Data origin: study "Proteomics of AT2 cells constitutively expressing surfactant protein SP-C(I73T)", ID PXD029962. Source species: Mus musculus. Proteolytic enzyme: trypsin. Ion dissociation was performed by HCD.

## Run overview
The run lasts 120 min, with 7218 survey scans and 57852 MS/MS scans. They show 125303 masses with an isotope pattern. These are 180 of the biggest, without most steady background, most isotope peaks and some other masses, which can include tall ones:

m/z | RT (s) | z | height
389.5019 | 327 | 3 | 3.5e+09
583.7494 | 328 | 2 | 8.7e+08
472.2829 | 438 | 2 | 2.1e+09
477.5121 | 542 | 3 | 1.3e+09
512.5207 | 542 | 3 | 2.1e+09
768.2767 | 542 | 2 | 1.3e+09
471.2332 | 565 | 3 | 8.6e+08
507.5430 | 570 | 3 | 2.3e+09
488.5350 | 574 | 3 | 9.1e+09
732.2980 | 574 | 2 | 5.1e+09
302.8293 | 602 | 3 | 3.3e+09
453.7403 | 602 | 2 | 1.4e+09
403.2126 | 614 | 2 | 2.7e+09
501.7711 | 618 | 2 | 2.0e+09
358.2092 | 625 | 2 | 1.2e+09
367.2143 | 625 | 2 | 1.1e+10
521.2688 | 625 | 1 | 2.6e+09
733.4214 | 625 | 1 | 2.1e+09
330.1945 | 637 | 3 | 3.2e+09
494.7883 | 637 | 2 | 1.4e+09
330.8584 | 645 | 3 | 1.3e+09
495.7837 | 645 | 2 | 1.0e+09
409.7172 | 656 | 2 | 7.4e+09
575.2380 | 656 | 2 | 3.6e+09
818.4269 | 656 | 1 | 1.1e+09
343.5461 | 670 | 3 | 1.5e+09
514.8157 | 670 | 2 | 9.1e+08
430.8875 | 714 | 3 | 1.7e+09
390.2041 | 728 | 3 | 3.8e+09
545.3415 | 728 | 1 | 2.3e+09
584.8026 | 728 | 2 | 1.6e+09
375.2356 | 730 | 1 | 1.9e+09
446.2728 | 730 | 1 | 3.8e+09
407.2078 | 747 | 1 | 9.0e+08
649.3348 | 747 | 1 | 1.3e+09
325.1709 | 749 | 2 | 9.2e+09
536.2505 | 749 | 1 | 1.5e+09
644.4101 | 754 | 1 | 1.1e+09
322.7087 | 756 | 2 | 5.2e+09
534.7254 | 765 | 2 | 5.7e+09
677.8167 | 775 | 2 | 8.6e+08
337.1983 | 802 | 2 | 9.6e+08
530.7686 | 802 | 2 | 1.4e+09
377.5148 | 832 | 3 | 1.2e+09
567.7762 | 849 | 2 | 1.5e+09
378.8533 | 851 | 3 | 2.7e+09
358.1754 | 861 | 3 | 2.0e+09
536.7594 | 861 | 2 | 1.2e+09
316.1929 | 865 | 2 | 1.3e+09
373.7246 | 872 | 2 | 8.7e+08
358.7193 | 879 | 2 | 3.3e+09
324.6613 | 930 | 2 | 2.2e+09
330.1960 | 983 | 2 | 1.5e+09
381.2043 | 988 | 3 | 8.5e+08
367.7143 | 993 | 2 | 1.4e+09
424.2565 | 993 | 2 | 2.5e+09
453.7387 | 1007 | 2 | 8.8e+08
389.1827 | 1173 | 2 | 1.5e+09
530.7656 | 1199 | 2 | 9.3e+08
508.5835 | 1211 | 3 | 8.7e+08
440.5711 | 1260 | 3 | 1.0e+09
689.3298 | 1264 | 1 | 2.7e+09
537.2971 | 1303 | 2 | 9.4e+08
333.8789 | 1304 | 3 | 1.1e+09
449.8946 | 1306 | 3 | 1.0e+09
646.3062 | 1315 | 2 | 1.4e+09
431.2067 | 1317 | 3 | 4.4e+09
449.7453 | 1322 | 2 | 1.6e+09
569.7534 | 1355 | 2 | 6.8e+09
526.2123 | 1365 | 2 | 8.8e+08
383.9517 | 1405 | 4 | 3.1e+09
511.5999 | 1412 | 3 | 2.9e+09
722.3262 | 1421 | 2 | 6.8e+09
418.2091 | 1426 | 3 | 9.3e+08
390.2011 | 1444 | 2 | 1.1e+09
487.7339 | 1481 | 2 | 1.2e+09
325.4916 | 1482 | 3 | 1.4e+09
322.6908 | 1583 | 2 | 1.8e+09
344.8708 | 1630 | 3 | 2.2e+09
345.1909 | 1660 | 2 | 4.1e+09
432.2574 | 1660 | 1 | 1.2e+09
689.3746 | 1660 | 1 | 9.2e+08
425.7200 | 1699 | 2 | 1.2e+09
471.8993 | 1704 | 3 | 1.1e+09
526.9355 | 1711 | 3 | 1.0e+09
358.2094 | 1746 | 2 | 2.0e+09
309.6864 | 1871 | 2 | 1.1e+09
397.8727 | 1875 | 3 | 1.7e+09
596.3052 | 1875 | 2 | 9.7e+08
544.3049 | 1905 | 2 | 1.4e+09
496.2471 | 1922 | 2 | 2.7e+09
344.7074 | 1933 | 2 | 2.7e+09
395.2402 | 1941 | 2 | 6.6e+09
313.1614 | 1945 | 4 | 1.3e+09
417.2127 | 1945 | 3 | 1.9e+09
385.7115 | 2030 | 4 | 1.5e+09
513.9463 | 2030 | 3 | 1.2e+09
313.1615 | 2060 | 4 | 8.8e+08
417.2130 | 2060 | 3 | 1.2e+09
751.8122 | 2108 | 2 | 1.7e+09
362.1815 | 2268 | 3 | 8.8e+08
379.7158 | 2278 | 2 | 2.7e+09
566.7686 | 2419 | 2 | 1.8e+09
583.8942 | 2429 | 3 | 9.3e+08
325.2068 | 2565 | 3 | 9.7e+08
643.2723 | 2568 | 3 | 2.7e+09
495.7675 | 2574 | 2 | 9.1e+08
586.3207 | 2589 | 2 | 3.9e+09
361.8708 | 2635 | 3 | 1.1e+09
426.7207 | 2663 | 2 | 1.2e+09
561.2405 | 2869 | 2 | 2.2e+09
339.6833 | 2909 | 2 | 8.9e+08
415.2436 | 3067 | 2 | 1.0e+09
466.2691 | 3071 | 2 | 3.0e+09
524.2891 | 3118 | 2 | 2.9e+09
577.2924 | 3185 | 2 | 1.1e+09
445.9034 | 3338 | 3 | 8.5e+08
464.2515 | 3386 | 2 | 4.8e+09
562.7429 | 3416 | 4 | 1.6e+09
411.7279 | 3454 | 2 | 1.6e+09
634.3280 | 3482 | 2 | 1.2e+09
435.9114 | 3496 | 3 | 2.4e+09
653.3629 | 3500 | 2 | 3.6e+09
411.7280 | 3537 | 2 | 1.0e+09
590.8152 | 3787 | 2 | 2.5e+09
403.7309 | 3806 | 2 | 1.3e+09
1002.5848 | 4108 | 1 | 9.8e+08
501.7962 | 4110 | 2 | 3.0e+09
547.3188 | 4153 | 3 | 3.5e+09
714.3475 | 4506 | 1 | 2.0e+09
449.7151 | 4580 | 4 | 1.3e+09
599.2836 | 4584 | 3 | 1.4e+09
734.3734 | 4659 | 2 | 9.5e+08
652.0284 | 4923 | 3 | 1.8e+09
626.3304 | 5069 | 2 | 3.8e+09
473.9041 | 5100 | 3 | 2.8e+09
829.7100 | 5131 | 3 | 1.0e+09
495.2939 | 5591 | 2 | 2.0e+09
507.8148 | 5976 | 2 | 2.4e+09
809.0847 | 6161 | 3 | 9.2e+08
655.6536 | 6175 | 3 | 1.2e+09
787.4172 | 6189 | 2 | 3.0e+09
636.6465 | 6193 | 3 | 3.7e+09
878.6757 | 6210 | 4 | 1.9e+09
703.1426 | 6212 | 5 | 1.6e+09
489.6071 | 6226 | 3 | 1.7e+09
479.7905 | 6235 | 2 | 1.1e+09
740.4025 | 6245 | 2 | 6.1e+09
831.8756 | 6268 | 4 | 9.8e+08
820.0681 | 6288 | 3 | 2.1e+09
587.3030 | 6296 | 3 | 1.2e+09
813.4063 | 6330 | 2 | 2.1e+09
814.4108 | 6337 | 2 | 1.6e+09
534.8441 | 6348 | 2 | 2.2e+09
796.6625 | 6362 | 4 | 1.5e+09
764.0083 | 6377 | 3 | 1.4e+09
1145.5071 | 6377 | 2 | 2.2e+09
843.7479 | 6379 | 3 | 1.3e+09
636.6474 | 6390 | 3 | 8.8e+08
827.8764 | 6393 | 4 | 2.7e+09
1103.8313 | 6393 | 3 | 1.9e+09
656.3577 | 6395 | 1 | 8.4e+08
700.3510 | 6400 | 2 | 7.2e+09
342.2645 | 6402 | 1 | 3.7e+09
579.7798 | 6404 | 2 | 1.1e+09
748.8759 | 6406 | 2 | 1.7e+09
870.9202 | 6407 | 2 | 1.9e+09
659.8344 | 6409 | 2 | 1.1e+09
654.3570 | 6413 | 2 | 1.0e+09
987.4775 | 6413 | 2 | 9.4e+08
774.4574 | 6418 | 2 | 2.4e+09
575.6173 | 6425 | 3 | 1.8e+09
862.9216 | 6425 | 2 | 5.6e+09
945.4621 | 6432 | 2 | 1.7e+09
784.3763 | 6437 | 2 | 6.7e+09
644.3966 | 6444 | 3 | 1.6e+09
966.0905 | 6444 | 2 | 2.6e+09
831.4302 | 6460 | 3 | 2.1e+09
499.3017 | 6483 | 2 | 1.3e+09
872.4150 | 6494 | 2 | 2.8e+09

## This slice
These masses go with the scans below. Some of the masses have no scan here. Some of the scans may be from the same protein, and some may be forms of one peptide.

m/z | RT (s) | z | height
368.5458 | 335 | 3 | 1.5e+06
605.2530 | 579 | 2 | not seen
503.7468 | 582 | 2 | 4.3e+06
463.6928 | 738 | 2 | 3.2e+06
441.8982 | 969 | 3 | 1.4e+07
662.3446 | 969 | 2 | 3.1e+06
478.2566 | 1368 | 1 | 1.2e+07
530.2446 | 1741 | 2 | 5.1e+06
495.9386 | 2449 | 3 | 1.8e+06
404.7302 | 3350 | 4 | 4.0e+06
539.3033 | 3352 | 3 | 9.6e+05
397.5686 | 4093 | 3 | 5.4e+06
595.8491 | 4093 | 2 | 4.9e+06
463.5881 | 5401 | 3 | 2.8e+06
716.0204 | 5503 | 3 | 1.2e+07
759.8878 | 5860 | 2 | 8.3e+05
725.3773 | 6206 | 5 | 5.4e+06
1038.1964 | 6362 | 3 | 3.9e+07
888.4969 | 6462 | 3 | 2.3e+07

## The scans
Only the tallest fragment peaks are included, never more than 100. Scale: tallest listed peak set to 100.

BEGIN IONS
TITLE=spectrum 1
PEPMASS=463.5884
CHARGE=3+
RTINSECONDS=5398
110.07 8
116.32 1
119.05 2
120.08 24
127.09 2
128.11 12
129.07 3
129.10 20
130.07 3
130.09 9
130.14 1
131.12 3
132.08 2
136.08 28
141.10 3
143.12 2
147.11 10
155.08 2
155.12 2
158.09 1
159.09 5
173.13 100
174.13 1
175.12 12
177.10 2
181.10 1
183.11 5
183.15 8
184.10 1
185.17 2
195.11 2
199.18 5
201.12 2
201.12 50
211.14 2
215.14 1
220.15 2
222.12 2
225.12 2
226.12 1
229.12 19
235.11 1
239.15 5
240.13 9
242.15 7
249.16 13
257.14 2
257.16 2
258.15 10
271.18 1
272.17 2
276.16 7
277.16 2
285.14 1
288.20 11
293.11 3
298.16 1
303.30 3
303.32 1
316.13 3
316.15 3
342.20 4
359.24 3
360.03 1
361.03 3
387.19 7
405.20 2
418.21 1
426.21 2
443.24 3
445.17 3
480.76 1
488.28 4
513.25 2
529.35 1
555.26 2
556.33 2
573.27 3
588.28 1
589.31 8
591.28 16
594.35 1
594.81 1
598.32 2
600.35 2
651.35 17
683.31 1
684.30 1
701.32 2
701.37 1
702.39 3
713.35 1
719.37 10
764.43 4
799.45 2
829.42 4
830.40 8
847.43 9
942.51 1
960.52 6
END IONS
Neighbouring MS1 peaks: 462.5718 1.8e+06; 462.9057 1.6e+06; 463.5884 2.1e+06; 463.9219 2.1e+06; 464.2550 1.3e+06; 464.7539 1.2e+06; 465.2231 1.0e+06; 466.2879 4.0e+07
Peak labels: 147.11 -> y1 +K | 276.16 -> y2 +E | 405.20 -> y3 +E | 591.28 -> y4 +W | 719.37 -> y5 +K | 847.43 -> y6 +Q | 960.52 -> y7 +I | 480.76 -> y7^2+ | 594.81 -> y9^2+ +DL | 201.12 -> b2 +SI | 316.15 -> b3 +D | 129.10 -> y1-H2O | 130.09 -> y1-NH3 | 258.15 -> y2-H2O | 387.19 -> y3-H2O | 573.27 -> y4-H2O | 701.37 -> y5-H2O | 829.42 -> y6-H2O | 830.40 -> y6-NH3 | 942.51 -> y7-H2O | 183.11 -> b2-H2O | 173.13 -> a2 | 229.12 -> int(ID) | 242.15 -> int(IQ) | 257.16 -> int(QK) | 316.13 -> int(WE) | 342.20 -> int(IDL) | 443.24 -> int(QKW) | 445.17 -> int(WEE) | 556.33 -> int(IQKW) | 159.09 -> immonium W
Assignment: SIDLIQKWEEK, 99%
Source protein: Choline-phosphate cytidylyltransferase A (Pcyt1a, P49586)

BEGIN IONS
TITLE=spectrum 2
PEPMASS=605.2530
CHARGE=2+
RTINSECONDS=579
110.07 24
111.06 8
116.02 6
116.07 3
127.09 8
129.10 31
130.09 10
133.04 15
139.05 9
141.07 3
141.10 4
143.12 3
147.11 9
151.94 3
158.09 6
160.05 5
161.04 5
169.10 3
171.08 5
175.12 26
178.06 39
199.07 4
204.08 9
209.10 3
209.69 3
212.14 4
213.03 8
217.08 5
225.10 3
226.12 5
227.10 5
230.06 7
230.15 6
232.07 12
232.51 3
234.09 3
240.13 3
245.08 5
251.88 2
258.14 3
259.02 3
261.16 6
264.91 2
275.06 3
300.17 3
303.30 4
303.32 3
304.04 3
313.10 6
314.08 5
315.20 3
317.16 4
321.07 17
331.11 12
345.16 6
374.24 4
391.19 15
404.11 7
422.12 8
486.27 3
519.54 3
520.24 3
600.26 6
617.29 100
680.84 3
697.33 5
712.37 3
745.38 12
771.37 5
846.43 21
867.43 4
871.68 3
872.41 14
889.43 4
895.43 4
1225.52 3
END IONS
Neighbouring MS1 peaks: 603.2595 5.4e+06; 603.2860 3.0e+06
Peak labels: none
Assignment: unknown

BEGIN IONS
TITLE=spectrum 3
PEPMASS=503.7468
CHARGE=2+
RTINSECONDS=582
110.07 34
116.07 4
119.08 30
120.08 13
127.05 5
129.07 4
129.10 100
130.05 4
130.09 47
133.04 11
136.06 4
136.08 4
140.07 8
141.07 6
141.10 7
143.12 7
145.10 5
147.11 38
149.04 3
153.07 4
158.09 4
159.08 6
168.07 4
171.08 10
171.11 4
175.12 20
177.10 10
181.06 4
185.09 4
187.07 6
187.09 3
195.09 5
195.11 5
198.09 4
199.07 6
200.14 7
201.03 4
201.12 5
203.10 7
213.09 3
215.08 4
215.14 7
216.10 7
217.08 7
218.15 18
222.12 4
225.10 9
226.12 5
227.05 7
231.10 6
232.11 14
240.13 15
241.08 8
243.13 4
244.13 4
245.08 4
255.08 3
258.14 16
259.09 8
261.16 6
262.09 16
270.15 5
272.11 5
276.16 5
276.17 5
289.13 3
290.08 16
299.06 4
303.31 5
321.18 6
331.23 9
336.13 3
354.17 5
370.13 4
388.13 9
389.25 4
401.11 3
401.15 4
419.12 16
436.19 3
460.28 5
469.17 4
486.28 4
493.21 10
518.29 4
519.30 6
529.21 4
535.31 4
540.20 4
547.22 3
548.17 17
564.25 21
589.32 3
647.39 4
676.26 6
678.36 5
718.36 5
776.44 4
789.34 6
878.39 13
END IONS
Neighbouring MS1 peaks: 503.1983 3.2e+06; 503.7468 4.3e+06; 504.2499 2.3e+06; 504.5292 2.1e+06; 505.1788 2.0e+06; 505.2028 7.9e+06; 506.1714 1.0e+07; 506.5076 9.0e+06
Peak labels: 147.11 -> y1 +K | 218.15 -> y2 +A | 331.23 -> y3 +L | 460.28 -> y4 +E | 589.32 -> y5 +E | 718.36 -> y6 +E | 878.39 -> y7 +C[Carbamidomethyl] | 289.13 -> b2 +KC[Carbamidomethyl] | 547.22 -> b4 +EE | 676.26 -> b5 +E | 789.34 -> b6 +L | 129.10 -> y1-H2O | 130.09 -> y1-NH3 | 200.14 -> y2-H2O | 201.12 -> y2-NH3 | 272.11 -> b2-NH3 | 401.15 -> b3-NH3 | 529.21 -> b4-H2O | 370.13 -> int(EEE-H2O) | 388.13 -> int(EEE) | 401.11 -> int(C[Carbamidomethyl]EE-H2O) | 419.12 -> int(C[Carbamidomethyl]EE) | 548.17 -> int(C[Carbamidomethyl]EEE) | 133.04 -> immonium C(cam)
Assignment: KC[Carbamidomethyl]EEELAK, 99%
Source protein: Kinesin-1 heavy chain (Kif5b, Q61768)

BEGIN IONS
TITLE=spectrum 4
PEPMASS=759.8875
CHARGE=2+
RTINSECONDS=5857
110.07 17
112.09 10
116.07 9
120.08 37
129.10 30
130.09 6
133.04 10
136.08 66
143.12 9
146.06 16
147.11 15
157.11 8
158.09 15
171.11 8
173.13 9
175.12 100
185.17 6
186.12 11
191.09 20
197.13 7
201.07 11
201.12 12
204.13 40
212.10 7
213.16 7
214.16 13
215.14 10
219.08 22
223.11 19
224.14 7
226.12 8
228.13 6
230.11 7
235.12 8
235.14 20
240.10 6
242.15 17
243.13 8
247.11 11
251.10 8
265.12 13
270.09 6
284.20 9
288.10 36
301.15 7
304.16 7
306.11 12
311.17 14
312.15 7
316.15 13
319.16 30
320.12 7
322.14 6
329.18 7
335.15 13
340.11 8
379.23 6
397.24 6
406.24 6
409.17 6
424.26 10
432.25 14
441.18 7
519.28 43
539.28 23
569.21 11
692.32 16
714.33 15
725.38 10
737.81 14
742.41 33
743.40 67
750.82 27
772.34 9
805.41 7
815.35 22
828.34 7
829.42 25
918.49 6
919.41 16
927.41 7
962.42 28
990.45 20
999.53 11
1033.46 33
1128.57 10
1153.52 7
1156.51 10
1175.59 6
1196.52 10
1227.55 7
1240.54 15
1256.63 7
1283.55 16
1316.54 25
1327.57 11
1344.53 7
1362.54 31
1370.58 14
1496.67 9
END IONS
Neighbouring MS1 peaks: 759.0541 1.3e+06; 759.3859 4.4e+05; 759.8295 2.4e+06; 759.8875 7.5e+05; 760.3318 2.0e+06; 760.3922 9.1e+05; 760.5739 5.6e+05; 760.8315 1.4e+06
Peak labels: 175.12 -> y1 +R | 692.32 -> y6 | 805.41 -> y7 +L | 918.49 -> y8 +L | 1175.59 -> y11 +GAE | 243.13 -> b2 +LE | 157.11 -> y1-H2O | 158.09 -> y1-NH3 | 215.14 -> a2 | 112.09 -> immonium R-NH3
Assignment: LETGAELLSLDSDR, 90%
Source protein: Coiled-coil domain-containing protein 186 (Ccdc186, Q8C9S4)

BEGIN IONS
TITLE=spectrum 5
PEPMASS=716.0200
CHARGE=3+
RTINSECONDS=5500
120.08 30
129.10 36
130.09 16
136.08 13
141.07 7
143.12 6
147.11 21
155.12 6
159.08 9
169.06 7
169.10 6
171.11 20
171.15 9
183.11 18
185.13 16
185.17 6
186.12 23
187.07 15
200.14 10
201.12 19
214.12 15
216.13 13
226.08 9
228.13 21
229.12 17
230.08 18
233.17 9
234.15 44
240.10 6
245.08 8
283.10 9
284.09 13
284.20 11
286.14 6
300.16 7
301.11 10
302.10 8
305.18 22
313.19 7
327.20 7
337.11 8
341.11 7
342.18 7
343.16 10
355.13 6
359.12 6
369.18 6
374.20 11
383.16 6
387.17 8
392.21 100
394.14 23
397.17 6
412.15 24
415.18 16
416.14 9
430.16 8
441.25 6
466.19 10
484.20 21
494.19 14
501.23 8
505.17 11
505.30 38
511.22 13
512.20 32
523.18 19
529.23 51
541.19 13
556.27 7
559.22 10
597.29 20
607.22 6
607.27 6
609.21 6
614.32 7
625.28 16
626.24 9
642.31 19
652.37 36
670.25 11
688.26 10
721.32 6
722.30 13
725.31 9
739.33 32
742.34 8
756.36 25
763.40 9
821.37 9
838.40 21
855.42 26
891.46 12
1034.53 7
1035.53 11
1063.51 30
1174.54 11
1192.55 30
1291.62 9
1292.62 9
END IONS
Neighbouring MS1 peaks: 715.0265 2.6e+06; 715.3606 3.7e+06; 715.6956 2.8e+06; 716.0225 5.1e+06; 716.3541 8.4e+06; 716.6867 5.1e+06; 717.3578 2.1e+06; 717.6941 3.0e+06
Peak labels: 147.11 -> y1 +K | 234.15 -> y2 +S | 305.18 -> y3 +A | 392.21 -> y4 +S | 505.30 -> y5 +I | 652.37 -> y6 +F | 1063.51 -> y10 | 1192.55 -> y11 +E | 1291.62 -> y12 +V | 171.11 -> b2 +LG | 300.16 -> b3 +E | 415.18 -> b4 +D | 529.23 -> b5 +N | 642.31 -> b6 +I | 756.36 -> b7 +N | 855.42 -> b8 +V | 129.10 -> y1-H2O | 130.09 -> y1-NH3 | 216.13 -> y2-H2O | 374.20 -> y4-H2O | 763.40 -> y7-NH3 | 891.46 -> y8-H2O | 1174.54 -> y11-H2O | 397.17 -> b4-H2O | 511.22 -> b5-H2O | 512.20 -> b5-NH3 | 625.28 -> b6-NH3 | 739.33 -> b7-NH3 | 838.40 -> b8-NH3 | 143.12 -> a2 | 501.23 -> a5 | 614.32 -> a6 | 141.07 -> int(SA-H2O) | 159.08 -> int(SA) | 169.06 -> int(GE-H2O) | 183.11 -> int(IS-H2O) | 186.12 -> int(NV-CO) | 187.07 -> int(GE) | 200.14 -> int(NI-CO) | 201.12 -> int(IS) | 214.12 -> int(NV) | 228.13 -> int(NI) | 229.12 -> int(VE) | 230.08 -> int(DN) | 245.08 -> int(ED) | 284.09 -> int(EGN[Ammonia-loss]) | 286.14 -> int(VEG) | 302.10 -> int(GED) | 313.19 -> int(NVV) | 327.20 -> int(INV) | 337.11 -> int(N[Ammonia-loss]EQ-H2O) | 341.11 -> int(EDN-H2O) | 342.18 -> int(NIN) | 343.16 -> int(DNI) | 355.13 -> int(N[Ammonia-loss]EQ) | 359.12 -> int(EDN) | 383.16 -> int(VEGN[Ammonia-loss]) | 412.15 -> int(GN[Ammonia-loss]EQ) | 416.14 -> int(GEDN) | 441.25 -> int(NINV) | 120.08 -> immonium F | 1292.62 -> y12 13C
Assignment: LGEDNINVVEGN[Ammonia-loss]EQFISASK, 65%; or LGEDNINVVEGNEQ[Ammonia-loss]FISASK, 10%; or other, 25%
Source protein: Serine protease 1 (PRSS1, P00760, Bos taurus), a common contaminant, if the peptide is right

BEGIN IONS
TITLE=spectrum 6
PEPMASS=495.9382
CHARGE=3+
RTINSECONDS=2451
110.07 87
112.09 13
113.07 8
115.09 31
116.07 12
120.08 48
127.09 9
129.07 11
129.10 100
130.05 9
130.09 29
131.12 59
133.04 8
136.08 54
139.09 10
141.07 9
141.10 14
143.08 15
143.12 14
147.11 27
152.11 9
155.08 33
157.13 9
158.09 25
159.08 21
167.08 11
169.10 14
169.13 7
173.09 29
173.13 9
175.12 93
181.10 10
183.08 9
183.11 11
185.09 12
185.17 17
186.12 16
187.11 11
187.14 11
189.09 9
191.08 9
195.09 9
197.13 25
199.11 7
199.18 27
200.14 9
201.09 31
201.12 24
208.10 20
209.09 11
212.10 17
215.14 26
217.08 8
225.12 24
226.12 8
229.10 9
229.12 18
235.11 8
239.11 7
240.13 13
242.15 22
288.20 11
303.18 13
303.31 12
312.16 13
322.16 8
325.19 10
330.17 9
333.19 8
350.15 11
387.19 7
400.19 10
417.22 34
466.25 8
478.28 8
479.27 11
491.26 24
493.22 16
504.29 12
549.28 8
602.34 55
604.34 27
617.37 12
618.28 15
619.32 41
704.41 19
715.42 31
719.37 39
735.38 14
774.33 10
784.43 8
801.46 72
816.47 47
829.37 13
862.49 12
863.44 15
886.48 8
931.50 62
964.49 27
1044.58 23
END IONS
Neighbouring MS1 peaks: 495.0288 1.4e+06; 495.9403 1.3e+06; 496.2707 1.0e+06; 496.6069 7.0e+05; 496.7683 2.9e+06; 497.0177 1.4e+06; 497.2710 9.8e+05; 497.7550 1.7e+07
Peak labels: 175.12 -> y1 +R | 303.18 -> y2 +Q | 417.22 -> y3 +N | 602.34 -> y4 +K[Carbamidomethyl] | 715.42 -> y5 +L | 816.47 -> y6 +T | 931.50 -> y7 +D | 466.25 -> y7^2+ | 1044.58 -> y8 +I | 242.15 -> b2 +LQ | 158.09 -> y1-NH3 | 400.19 -> y3-NH3 | 225.12 -> b2-NH3 | 312.16 -> int(IDT-H2O) | 330.17 -> int(IDT) | 112.09 -> immonium R-NH3
Assignment: LQAEIDTLK[Carbamidomethyl]NQR, 90%
Source protein: Keratin, type II cytoskeletal 7 (Krt7, Q9DCV7) (or a close relative)

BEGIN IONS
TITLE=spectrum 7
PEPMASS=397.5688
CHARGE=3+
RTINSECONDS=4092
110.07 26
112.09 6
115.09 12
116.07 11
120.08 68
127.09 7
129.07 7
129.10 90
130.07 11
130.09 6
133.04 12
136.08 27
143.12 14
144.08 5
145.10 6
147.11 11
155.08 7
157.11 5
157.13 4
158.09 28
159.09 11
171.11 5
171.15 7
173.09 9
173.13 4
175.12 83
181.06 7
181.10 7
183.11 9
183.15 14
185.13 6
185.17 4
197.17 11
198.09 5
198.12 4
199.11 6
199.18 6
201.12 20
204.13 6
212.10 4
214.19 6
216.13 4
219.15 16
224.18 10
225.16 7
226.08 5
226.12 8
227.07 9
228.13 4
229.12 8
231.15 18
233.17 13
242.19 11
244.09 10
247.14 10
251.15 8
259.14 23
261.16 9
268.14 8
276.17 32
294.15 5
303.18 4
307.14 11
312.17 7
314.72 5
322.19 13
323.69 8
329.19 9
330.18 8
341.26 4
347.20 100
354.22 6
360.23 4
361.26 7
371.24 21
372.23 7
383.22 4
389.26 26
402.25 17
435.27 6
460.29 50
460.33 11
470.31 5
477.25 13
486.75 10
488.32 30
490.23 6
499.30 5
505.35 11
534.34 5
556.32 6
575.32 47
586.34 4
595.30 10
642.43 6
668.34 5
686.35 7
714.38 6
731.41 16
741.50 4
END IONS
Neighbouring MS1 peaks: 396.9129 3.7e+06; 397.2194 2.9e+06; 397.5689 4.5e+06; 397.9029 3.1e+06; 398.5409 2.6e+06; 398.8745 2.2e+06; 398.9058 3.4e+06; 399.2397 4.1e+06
Peak labels: 175.12 -> y1 +R | 276.17 -> y2 +T | 347.20 -> y3 +A | 460.29 -> y4 +L | 575.32 -> y5 +D | 242.19 -> b2 +KL | 389.26 -> b3 +F | 488.32 -> b4 +V | 731.41 -> b6 +QD | 157.11 -> y1-H2O | 158.09 -> y1-NH3 | 259.14 -> y2-NH3 | 329.19 -> y3-H2O | 330.18 -> y3-NH3 | 686.35 -> y6-NH3 | 224.18 -> b2-H2O | 225.16 -> b2-NH3 | 371.24 -> b3-H2O | 372.23 -> b3-NH3 | 470.31 -> b4-H2O | 714.38 -> b6-NH3 | 214.19 -> a2 | 361.26 -> a3 | 460.33 -> a4 | 145.10 -> int(AT-CO) | 155.08 -> int(AT-H2O) | 157.13 -> int(LA-CO) | 173.09 -> int(AT) | 185.13 -> int(LA) | 201.12 -> int(DL-CO) | 219.15 -> int(FV-CO) | 228.13 -> int(VQ) | 229.12 -> int(DL) | 233.17 -> int(LF-CO) | 244.09 -> int(QD) | 247.14 -> int(FV) | 261.16 -> int(LF) | 360.23 -> int(LFV) | 490.23 -> int(FVQD) | 112.09 -> immonium R-NH3 | 120.08 -> immonium F
Assignment: KLFVQDLATR, 99%
Source protein: Kinesin-1 heavy chain (Kif5b, Q61768)

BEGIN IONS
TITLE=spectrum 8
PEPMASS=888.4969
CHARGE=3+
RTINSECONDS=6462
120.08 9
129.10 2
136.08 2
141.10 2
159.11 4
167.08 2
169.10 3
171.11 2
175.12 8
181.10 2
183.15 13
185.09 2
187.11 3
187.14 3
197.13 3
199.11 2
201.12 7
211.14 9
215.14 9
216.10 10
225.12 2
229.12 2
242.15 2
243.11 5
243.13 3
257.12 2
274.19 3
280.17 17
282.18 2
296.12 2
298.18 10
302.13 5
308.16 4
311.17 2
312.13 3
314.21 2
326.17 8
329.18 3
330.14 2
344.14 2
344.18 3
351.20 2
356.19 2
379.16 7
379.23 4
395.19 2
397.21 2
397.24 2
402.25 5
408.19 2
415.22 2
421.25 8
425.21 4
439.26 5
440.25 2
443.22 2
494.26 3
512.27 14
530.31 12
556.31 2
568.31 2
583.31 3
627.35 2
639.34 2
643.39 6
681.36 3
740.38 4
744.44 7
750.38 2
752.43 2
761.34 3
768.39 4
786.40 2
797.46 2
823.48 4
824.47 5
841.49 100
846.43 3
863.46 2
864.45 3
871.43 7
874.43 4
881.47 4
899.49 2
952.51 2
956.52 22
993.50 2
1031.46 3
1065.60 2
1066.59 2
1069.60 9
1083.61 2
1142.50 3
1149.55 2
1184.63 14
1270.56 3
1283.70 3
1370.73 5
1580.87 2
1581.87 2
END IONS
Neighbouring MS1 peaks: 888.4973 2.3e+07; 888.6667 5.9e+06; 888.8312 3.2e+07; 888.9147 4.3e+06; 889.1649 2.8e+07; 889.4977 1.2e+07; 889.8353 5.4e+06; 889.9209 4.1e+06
Peak labels: 175.12 -> y1 +R | 274.19 -> y2 +V | 402.25 -> y3 +Q | 530.31 -> y4 +Q | 643.39 -> y5 +I | 744.44 -> y6 +T | 841.49 -> y7 +P | 421.25 -> y7^2+ | 956.52 -> y8 +D | 1069.60 -> y9 +I | 1184.63 -> y10 +D | 1283.70 -> y11 +V | 1370.73 -> y12 +S | 1580.87 -> y14 +PL | 243.13 -> b2 +EI | 344.18 -> b3 +T | 786.40 -> b7 | 899.49 -> b8 +L | 1083.61 -> b10 +LA | 823.48 -> y7-H2O | 824.47 -> y7-NH3 | 225.12 -> b2-H2O | 326.17 -> b3-H2O | 439.26 -> b4-H2O | 681.36 -> b6-H2O | 768.39 -> b7-H2O | 881.47 -> b8-H2O | 1065.60 -> b10-H2O | 1066.59 -> b10-NH3 | 215.14 -> a2 | 141.10 -> int(AP-CO) | 159.11 -> int(SV-CO) | 169.10 -> int(AP) | 171.11 -> int(PT-CO) | 181.10 -> int(PT-H2O) | 183.15 -> int(PL-CO) | 187.11 -> int(SV) | 199.11 -> int(PT) | 201.12 -> int(SL) | 211.14 -> int(PL) | 216.10 -> int(QS) | 229.12 -> int(DI) | 242.15 -> int(IQ) | 243.11 -> int(NQ) | 257.12 -> int(QQ) | 280.17 -> int(PLS-H2O) | 282.18 -> int(LAP) | 298.18 -> int(PLS) | 302.13 -> int(SVD) | 311.17 -> int(TIN-H2O) | 312.13 -> int(NQS-H2O) | 314.21 -> int(SLL) | 329.18 -> int(TIN) | 330.14 -> int(NQS) | 344.14 -> int(DID) | 356.19 -> int(INQ) | 397.24 -> int(PLSV) | 415.22 -> int(LSVD) | 440.25 -> int(PTIQ) | 443.22 -> int(INQS) | 512.27 -> int(PLSVD) | 568.31 -> int(PTIQQ) | 1581.87 -> y14 13C
Assignment: EITINQSLLAPLSVDIDPTIQQVR, 99%
Source protein: Keratin, type II cytoskeletal 7 (Krt7, Q9DCV7) (or a close relative)

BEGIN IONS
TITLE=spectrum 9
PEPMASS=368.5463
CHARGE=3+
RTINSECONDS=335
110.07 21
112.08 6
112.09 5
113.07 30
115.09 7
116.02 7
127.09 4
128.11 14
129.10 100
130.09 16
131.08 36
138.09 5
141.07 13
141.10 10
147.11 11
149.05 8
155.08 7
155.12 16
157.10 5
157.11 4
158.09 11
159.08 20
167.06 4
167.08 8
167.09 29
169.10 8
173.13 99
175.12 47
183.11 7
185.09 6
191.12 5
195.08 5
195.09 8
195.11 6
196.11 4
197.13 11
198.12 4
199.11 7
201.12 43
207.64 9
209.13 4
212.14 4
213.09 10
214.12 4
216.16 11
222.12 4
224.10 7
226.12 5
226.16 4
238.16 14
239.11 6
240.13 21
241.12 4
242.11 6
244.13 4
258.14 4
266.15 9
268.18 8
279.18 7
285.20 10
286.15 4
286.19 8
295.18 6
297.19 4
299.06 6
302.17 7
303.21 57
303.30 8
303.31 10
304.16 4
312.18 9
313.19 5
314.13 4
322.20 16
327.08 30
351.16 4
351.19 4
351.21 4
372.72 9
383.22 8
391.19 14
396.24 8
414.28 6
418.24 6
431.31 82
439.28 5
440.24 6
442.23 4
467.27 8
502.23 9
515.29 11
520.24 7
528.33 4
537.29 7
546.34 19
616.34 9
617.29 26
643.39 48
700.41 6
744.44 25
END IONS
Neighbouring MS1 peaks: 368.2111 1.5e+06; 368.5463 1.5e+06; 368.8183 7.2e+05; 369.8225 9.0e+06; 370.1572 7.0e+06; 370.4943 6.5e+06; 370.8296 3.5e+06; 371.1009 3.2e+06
Peak labels: 147.11 -> y1 +K | 303.21 -> y2 +R | 431.31 -> y3 +K | 216.16 -> y3^2+ | 546.34 -> y4 +D | 643.39 -> y5 +P | 322.20 -> y5^2+ | 744.44 -> y6 +T | 372.72 -> y6^2+ | 159.08 -> b2 +GT | 129.10 -> y1-H2O | 130.09 -> y1-NH3 | 285.20 -> y2-H2O | 286.19 -> y2-NH3 | 414.28 -> y3-NH3 | 207.64 -> y3-NH3^2+ | 528.33 -> y4-H2O | 313.19 -> y5-H2O^2+ | 141.07 -> b2-H2O | 242.11 -> b3-H2O | 442.23 -> b5-H2O | 131.08 -> a2 | 302.17 -> int(TTV) | 314.13 -> int(TPD) | 112.09 -> immonium R-NH3
Assignment: GTTVTPDKRK at M+1, 99%
Source protein: Proteasomal ubiquitin receptor ADRM1 (Adrm1, Q9JKV1)

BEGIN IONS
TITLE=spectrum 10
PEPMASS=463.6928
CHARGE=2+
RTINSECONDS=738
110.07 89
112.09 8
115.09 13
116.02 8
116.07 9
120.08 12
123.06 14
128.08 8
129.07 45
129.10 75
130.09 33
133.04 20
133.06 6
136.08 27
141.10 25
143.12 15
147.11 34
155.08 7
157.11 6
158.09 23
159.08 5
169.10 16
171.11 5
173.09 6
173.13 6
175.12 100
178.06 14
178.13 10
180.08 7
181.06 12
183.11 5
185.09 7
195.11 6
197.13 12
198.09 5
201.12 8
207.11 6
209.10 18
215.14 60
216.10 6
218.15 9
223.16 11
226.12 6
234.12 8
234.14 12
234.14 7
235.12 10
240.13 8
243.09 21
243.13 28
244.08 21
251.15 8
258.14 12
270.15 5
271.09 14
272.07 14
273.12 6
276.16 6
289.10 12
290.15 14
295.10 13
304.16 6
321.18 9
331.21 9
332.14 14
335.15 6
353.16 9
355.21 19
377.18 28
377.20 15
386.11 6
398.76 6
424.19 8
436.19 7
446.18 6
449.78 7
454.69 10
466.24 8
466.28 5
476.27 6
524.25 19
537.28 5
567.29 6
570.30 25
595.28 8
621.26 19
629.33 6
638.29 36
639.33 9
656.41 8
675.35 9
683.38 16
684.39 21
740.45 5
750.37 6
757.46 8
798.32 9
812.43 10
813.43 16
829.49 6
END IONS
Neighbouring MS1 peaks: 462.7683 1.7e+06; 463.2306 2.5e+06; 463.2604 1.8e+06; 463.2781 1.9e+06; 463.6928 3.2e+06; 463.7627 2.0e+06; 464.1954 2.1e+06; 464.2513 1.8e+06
Peak labels: 175.12 -> y1 +R | 290.15 -> y2 +D | 377.18 -> y3 +S | 524.25 -> y4 +F | 638.29 -> y5 +N | 798.32 -> y6 +C[Carbamidomethyl] | 289.10 -> b2 +QC[Carbamidomethyl] | 157.11 -> y1-H2O | 158.09 -> y1-NH3 | 273.12 -> y2-NH3 | 621.26 -> y5-NH3 | 271.09 -> b2-H2O | 272.07 -> b2-NH3 | 386.11 -> b3-NH3 | 454.69 -> precursor-H2O^2+ | 112.09 -> immonium R-NH3 | 120.08 -> immonium F | 133.04 -> immonium C(cam)
Assignment: QC[Carbamidomethyl]NFSDR, 99%
Source protein: Dynein axonemal intermediate chain 2 (Dnai2, A2AC93)

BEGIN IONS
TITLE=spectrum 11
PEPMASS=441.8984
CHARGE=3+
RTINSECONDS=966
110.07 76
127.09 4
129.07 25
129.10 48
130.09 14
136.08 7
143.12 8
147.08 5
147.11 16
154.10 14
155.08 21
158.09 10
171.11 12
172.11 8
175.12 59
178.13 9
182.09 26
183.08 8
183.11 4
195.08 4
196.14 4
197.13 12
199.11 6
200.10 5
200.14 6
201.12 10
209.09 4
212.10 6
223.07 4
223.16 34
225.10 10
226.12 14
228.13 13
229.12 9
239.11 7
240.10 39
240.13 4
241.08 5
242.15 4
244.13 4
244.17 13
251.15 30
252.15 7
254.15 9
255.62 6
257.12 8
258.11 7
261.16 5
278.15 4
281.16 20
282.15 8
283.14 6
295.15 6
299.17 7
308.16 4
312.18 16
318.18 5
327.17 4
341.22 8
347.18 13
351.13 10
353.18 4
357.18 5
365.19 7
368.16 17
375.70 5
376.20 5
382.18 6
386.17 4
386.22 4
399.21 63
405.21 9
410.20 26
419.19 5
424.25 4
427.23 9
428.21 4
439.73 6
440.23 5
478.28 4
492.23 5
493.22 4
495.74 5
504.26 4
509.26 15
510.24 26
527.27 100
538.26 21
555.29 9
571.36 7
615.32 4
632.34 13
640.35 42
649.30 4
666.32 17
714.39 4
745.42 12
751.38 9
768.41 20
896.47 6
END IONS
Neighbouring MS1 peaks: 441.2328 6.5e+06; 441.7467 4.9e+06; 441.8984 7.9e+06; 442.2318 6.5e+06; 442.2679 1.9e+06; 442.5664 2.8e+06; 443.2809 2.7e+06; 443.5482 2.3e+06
Peak labels: 175.12 -> y1 +R | 312.18 -> y2 +H | 399.21 -> y3 +S | 527.27 -> y4 +Q | 640.35 -> y5 +I | 768.41 -> y6 +Q | 896.47 -> y7 +Q | 200.10 -> b2 +QA | 299.17 -> b3 +V | 428.21 -> b4 +E | 158.09 -> y1-NH3 | 295.15 -> y2-NH3 | 382.18 -> y3-NH3 | 509.26 -> y4-H2O | 510.24 -> y4-NH3 | 255.62 -> y4-NH3^2+ | 751.38 -> y6-NH3 | 375.70 -> y6-H2O^2+ | 376.20 -> y6-NH3^2+ | 439.73 -> y7-H2O^2+ | 440.23 -> y7-NH3^2+ | 504.26 -> y8-H2O^2+ | 182.09 -> b2-H2O | 183.08 -> b2-NH3 | 281.16 -> b3-H2O | 282.15 -> b3-NH3 | 410.20 -> b4-H2O | 538.26 -> b5-H2O | 666.32 -> b6-H2O | 172.11 -> a2 | 143.12 -> int(AV-CO) | 171.11 -> int(AV) | 201.12 -> int(VE-CO) | 225.10 -> int(SH) | 229.12 -> int(VE) | 240.10 -> int(EQ-H2O) | 242.15 -> int(QI) | 257.12 -> int(QQ) | 258.11 -> int(EQ) | 357.18 -> int(VEQ) | 368.16 -> int(EQQ-H2O) | 386.17 -> int(EQQ) | 110.07 -> immonium H
Assignment: QAVEQQIQSHR, 99%
Source protein: Kinesin-1 heavy chain (Kif5b, Q61768)
Likely also present: HLNLSGNK, charge 2, m/z 441.74; its peaks: 147.11 -> y1 | 251.15 -> b2 | 261.16 -> y2 | 318.18 -> y3 | 365.19 -> b3 | 405.21 -> y4 | 478.28 -> b4 | 632.34 -> y6 | 745.42 -> y7

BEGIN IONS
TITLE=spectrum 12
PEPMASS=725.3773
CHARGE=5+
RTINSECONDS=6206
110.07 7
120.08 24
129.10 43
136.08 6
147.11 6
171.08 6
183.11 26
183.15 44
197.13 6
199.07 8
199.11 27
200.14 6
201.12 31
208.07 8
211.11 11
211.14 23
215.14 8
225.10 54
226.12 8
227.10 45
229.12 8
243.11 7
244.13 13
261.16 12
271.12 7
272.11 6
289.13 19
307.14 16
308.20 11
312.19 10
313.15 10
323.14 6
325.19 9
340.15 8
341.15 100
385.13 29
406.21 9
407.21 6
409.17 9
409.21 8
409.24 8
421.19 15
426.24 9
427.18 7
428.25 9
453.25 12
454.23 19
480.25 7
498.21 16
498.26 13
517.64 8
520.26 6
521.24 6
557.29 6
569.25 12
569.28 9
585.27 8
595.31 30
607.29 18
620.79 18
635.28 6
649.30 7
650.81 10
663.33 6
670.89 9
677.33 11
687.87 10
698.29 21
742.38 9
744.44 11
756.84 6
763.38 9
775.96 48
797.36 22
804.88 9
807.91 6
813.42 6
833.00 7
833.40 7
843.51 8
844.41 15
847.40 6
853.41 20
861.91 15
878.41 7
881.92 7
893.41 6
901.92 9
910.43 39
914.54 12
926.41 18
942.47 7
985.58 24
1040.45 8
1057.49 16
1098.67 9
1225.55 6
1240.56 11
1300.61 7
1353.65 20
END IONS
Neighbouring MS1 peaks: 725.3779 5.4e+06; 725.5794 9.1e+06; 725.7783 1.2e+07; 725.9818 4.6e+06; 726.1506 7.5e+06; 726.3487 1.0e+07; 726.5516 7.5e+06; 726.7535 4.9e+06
Peak labels: 147.11 -> y1 +K | 744.44 -> y6 | 843.51 -> y7 +V | 914.54 -> y8 +A | 985.58 -> y9 +A | 1098.67 -> y10 +I | 670.89 -> y12^2+ +NQ | 775.96 -> y14^2+ +PI | 517.64 -> y14^3+ | 229.12 -> b2 +EV | 129.10 -> y1-H2O | 211.11 -> b2-H2O | 340.15 -> b3-H2O | 427.18 -> b4-H2O | 201.12 -> a2 | 110.07 -> immonium H | 120.08 -> immonium F
Assignment: EVESVTPEHC[Carbamidomethyl]IFASNTSALPINQIAAVSKRPEK, 90%
Source protein: Trifunctional enzyme subunit alpha, mitochondrial (Hadha, Q8BMS1)

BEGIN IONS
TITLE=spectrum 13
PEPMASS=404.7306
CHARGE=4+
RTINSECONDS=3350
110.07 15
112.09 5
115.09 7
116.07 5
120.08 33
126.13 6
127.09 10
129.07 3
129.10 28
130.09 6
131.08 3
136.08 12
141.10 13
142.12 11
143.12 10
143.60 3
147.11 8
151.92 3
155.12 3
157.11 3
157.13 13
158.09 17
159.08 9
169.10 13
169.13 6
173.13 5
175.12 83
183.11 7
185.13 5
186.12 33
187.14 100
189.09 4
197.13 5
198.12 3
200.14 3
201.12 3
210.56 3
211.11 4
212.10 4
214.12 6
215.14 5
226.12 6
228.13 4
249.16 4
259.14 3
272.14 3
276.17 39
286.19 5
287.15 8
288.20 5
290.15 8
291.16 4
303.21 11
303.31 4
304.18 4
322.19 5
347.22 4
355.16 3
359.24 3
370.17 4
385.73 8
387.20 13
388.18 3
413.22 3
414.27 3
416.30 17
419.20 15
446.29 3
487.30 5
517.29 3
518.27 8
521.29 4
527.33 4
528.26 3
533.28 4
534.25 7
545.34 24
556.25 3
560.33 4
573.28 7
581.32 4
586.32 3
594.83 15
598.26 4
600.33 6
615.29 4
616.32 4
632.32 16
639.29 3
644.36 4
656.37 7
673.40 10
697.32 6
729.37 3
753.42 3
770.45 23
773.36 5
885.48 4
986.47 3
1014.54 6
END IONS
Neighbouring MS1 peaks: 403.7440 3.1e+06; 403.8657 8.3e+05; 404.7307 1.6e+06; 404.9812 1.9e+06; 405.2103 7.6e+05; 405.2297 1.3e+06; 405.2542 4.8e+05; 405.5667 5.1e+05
Peak labels: 175.12 -> y1 +R | 303.21 -> y2 +K | 416.30 -> y3 +I | 545.34 -> y4 +E | 673.40 -> y5 +Q | 770.45 -> y6 +P | 385.73 -> y6^2+ | 885.48 -> y7 +D | 521.29 -> y8^2+ +R | 594.83 -> y9^2+ +F | 644.36 -> y10^2+ +V | 215.14 -> b2 +TI | 157.11 -> y1-H2O | 158.09 -> y1-NH3 | 286.19 -> y2-NH3 | 143.60 -> y2-NH3^2+ | 200.14 -> y3-NH3^2+ | 527.33 -> y4-H2O | 656.37 -> y5-NH3 | 753.42 -> y6-NH3 | 586.32 -> y9-NH3^2+ | 197.13 -> b2-H2O | 187.14 -> a2 | 186.12 -> int(NV-CO) | 198.12 -> int(PQ-CO) | 214.12 -> int(NV) | 226.12 -> int(PQ) | 228.13 -> int(IN) | 272.14 -> int(RD) | 304.18 -> int(FR) | 355.16 -> int(PQE) | 419.20 -> int(FRD) | 517.29 -> int(NVFR) | 518.27 -> int(VFRD) | 112.09 -> immonium R-NH3 | 120.08 -> immonium F
Assignment: TINVFRDPQEIKR, 99%
Source protein: Dynein axonemal intermediate chain 2 (Dnai2, A2AC93)

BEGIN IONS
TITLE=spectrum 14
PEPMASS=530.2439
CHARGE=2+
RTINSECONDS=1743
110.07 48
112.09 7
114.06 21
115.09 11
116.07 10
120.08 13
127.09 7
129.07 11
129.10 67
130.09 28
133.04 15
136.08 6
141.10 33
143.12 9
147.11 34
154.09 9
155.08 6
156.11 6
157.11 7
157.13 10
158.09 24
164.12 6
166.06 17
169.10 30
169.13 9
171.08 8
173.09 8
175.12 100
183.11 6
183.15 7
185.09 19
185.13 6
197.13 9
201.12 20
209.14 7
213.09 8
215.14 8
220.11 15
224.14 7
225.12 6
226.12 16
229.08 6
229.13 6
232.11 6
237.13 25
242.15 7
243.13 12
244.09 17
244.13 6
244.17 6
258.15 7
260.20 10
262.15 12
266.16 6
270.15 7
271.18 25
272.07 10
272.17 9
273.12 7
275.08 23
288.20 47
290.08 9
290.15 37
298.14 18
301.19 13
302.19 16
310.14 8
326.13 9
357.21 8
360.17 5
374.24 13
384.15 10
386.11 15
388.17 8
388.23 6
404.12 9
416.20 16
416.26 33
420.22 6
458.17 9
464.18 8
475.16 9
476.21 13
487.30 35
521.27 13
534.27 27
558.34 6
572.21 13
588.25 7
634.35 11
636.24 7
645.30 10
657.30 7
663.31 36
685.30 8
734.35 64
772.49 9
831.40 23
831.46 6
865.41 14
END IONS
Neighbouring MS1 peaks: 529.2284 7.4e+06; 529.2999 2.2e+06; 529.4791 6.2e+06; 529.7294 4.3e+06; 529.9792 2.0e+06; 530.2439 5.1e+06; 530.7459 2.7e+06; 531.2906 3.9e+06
Peak labels: 147.11 -> y1 +K | 260.20 -> y2 +I | 374.24 -> y3 +N | 534.27 -> y4 +C[Carbamidomethyl] | 663.31 -> y5 +E | 734.35 -> y6 +A | 831.40 -> y7 +P | 416.20 -> y7^2+ | 114.06 -> b1 +[Acetyl]-A | 229.08 -> b2 +D | 326.13 -> b3 +P | 129.10 -> y1-H2O | 130.09 -> y1-NH3 | 357.21 -> y3-NH3 | 645.30 -> y5-H2O | 298.14 -> a3 | 386.11 -> int(EC[Carbamidomethyl]N-H2O) | 388.17 -> int(C[Carbamidomethyl]NI) | 404.12 -> int(EC[Carbamidomethyl]N) | 458.17 -> int(PAEC[Carbamidomethyl]) | 475.16 -> int(AEC[Carbamidomethyl]N) | 572.21 -> int(PAEC[Carbamidomethyl]N) | 685.30 -> int(PAEC[Carbamidomethyl]NI) | 133.04 -> immonium C(cam)
Assignment: [Acetyl]-ADPAEC[Carbamidomethyl]NIK, 99%
Source protein: Kinesin-1 heavy chain (Kif5b, Q61768)

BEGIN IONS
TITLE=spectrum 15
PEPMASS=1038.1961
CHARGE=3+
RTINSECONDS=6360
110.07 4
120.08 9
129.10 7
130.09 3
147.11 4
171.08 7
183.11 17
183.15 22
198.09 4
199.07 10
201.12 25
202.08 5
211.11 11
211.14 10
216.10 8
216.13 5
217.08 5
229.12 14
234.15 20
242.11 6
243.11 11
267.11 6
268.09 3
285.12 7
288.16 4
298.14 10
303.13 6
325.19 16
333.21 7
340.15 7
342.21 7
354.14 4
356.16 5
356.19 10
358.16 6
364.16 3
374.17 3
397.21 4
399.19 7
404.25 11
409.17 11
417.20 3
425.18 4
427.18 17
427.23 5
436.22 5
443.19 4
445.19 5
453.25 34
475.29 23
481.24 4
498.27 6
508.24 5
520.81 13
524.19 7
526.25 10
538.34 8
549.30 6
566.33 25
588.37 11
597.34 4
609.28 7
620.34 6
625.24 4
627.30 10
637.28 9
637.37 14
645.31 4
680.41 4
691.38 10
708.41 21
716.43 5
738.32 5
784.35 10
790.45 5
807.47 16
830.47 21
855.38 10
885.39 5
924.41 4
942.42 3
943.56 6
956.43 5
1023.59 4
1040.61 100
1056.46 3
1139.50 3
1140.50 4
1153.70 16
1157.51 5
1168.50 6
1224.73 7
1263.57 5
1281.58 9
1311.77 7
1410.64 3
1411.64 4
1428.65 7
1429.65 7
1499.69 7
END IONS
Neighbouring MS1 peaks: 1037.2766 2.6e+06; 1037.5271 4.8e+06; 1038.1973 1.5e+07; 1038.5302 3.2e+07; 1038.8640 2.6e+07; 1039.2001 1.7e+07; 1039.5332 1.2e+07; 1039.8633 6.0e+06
Relative to scan 12, the neutral mass is about 510.28 Da lighter. The peaks in common include that scan's b2 and y1. Shifted by that mass, divided by the ion's charge: scan 12's y7 to 333.21 (y3 here), y8 to 404.25 (y4 here), y9 to 475.29 (y5 here), y10 to 588.37 (y6 here), y14^2+ to 520.81 (y10^2+ here).
Peak labels: 147.11 -> y1 +K | 234.15 -> y2 +S | 333.21 -> y3 +V | 404.25 -> y4 +A | 475.29 -> y5 +A | 588.37 -> y6 +I | 716.43 -> y7 +Q | 830.47 -> y8 +N | 943.56 -> y9 +I | 1040.61 -> y10 +P | 520.81 -> y10^2+ | 1153.70 -> y11 +L | 1224.73 -> y12 +A | 1311.77 -> y13 +S | 229.12 -> b2 +EV | 358.16 -> b3 +E | 445.19 -> b4 +S | 645.31 -> b6 +VT | 1168.50 -> b10 | 1281.58 -> b11 +I | 1428.65 -> b12 +F | 1499.69 -> b13 +A | 129.10 -> y1-H2O | 130.09 -> y1-NH3 | 216.13 -> y2-H2O | 1023.59 -> y10-NH3 | 211.11 -> b2-H2O | 340.15 -> b3-H2O | 427.18 -> b4-H2O | 526.25 -> b5-H2O | 627.30 -> b6-H2O | 1263.57 -> b11-H2O | 1410.64 -> b12-H2O | 201.12 -> a2 | 417.20 -> a4 | 1140.50 -> a10 | 183.15 -> int(LP-CO) | 198.09 -> int(NT-H2O) | 199.07 -> int(ES-H2O) | 202.08 -> int(SN) | 211.14 -> int(LP) | 216.10 -> int(NT) | 217.08 -> int(ES) | 243.11 -> int(NQ) | 267.11 -> int(EH) | 285.12 -> int(SNT-H2O) | 288.16 -> int(SVT) | 303.13 -> int(SNT) | 325.19 -> int(PIN) | 356.19 -> int(INQ) | 364.16 -> int(PEH) | 374.17 -> int(ASNT) | 427.23 -> int(NQIA) | 453.25 -> int(PINQ) | 524.19 -> int(PEHC[Carbamidomethyl]) | 566.33 -> int(PINQI) | 637.28 -> int(PEHC[Carbamidomethyl]I) | 637.37 -> int(PINQIA) | 784.35 -> int(PEHC[Carbamidomethyl]IF) | 110.07 -> immonium H | 120.08 -> immonium F | 1411.64 -> b12-H2O 13C | 1429.65 -> b12 13C
Assignment: EVESVTPEHC[Carbamidomethyl]IFASNTSALPINQIAAVSK, 99%
Source protein: Trifunctional enzyme subunit alpha, mitochondrial (Hadha, Q8BMS1)

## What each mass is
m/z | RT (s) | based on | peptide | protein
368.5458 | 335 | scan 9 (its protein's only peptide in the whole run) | GTTVTPDKRK at M+1 | Adrm1 (rests on one peptide)
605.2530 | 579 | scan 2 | unknown | -
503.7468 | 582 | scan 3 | KC[Carbamidomethyl]EEELAK | Kif5b
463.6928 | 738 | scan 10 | QC[Carbamidomethyl]NFSDR | Dnai2
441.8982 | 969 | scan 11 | QAVEQQIQSHR | Kif5b
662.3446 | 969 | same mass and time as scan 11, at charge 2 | QAVEQQIQSHR | Kif5b
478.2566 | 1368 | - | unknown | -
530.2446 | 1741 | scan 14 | [Acetyl]-ADPAEC[Carbamidomethyl]NIK | Kif5b
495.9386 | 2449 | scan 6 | LQAEIDTLK[Carbamidomethyl]NQR | Krt7 (or a close relative)
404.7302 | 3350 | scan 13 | TINVFRDPQEIKR | Dnai2
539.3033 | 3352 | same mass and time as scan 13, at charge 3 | TINVFRDPQEIKR | Dnai2
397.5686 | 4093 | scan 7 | KLFVQDLATR | Kif5b
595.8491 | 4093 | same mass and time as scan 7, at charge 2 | KLFVQDLATR | Kif5b
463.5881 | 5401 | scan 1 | SIDLIQKWEEK | Pcyt1a
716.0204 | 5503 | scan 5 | LGEDNINVVEGN[Ammonia-loss]EQFISASK (uncertain) | PRSS1 of Bos taurus, a contaminant, if the peptide is right
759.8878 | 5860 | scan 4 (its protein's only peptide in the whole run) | LETGAELLSLDSDR | Ccdc186 (rests on one peptide)
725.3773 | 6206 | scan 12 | EVESVTPEHC[Carbamidomethyl]IFASNTSALPINQIAAVSKRPEK | Hadha
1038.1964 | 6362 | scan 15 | EVESVTPEHC[Carbamidomethyl]IFASNTSALPINQIAAVSK | Hadha
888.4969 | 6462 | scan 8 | EITINQSLLAPLSVDIDPTIQQVR | Krt7 (or a close relative)

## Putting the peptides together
- Scans 3, 7, 11 and 14: 4 peptides of Kinesin-1 heavy chain (Kif5b, Q61768). These scans cover residues 2-10, 420-427, 699-709 and 801-810 of its 963 residues.
- Scans 6 and 8: 2 peptides of Keratin, type II cytoskeletal 7 (Krt7, Q9DCV7). These scans cover residues 59-82 and 312-323 of its 457 residues.
- Scans 10 and 13: 2 peptides of Dynein axonemal intermediate chain 2 (Dnai2, A2AC93). These scans cover residues 17-23 and 151-163 of its 623 residues.
- Scans 12 and 15: 2 peptides of Trifunctional enzyme subunit alpha, mitochondrial (Hadha, Q8BMS1). These scans cover residues 461-493 of its 763 residues.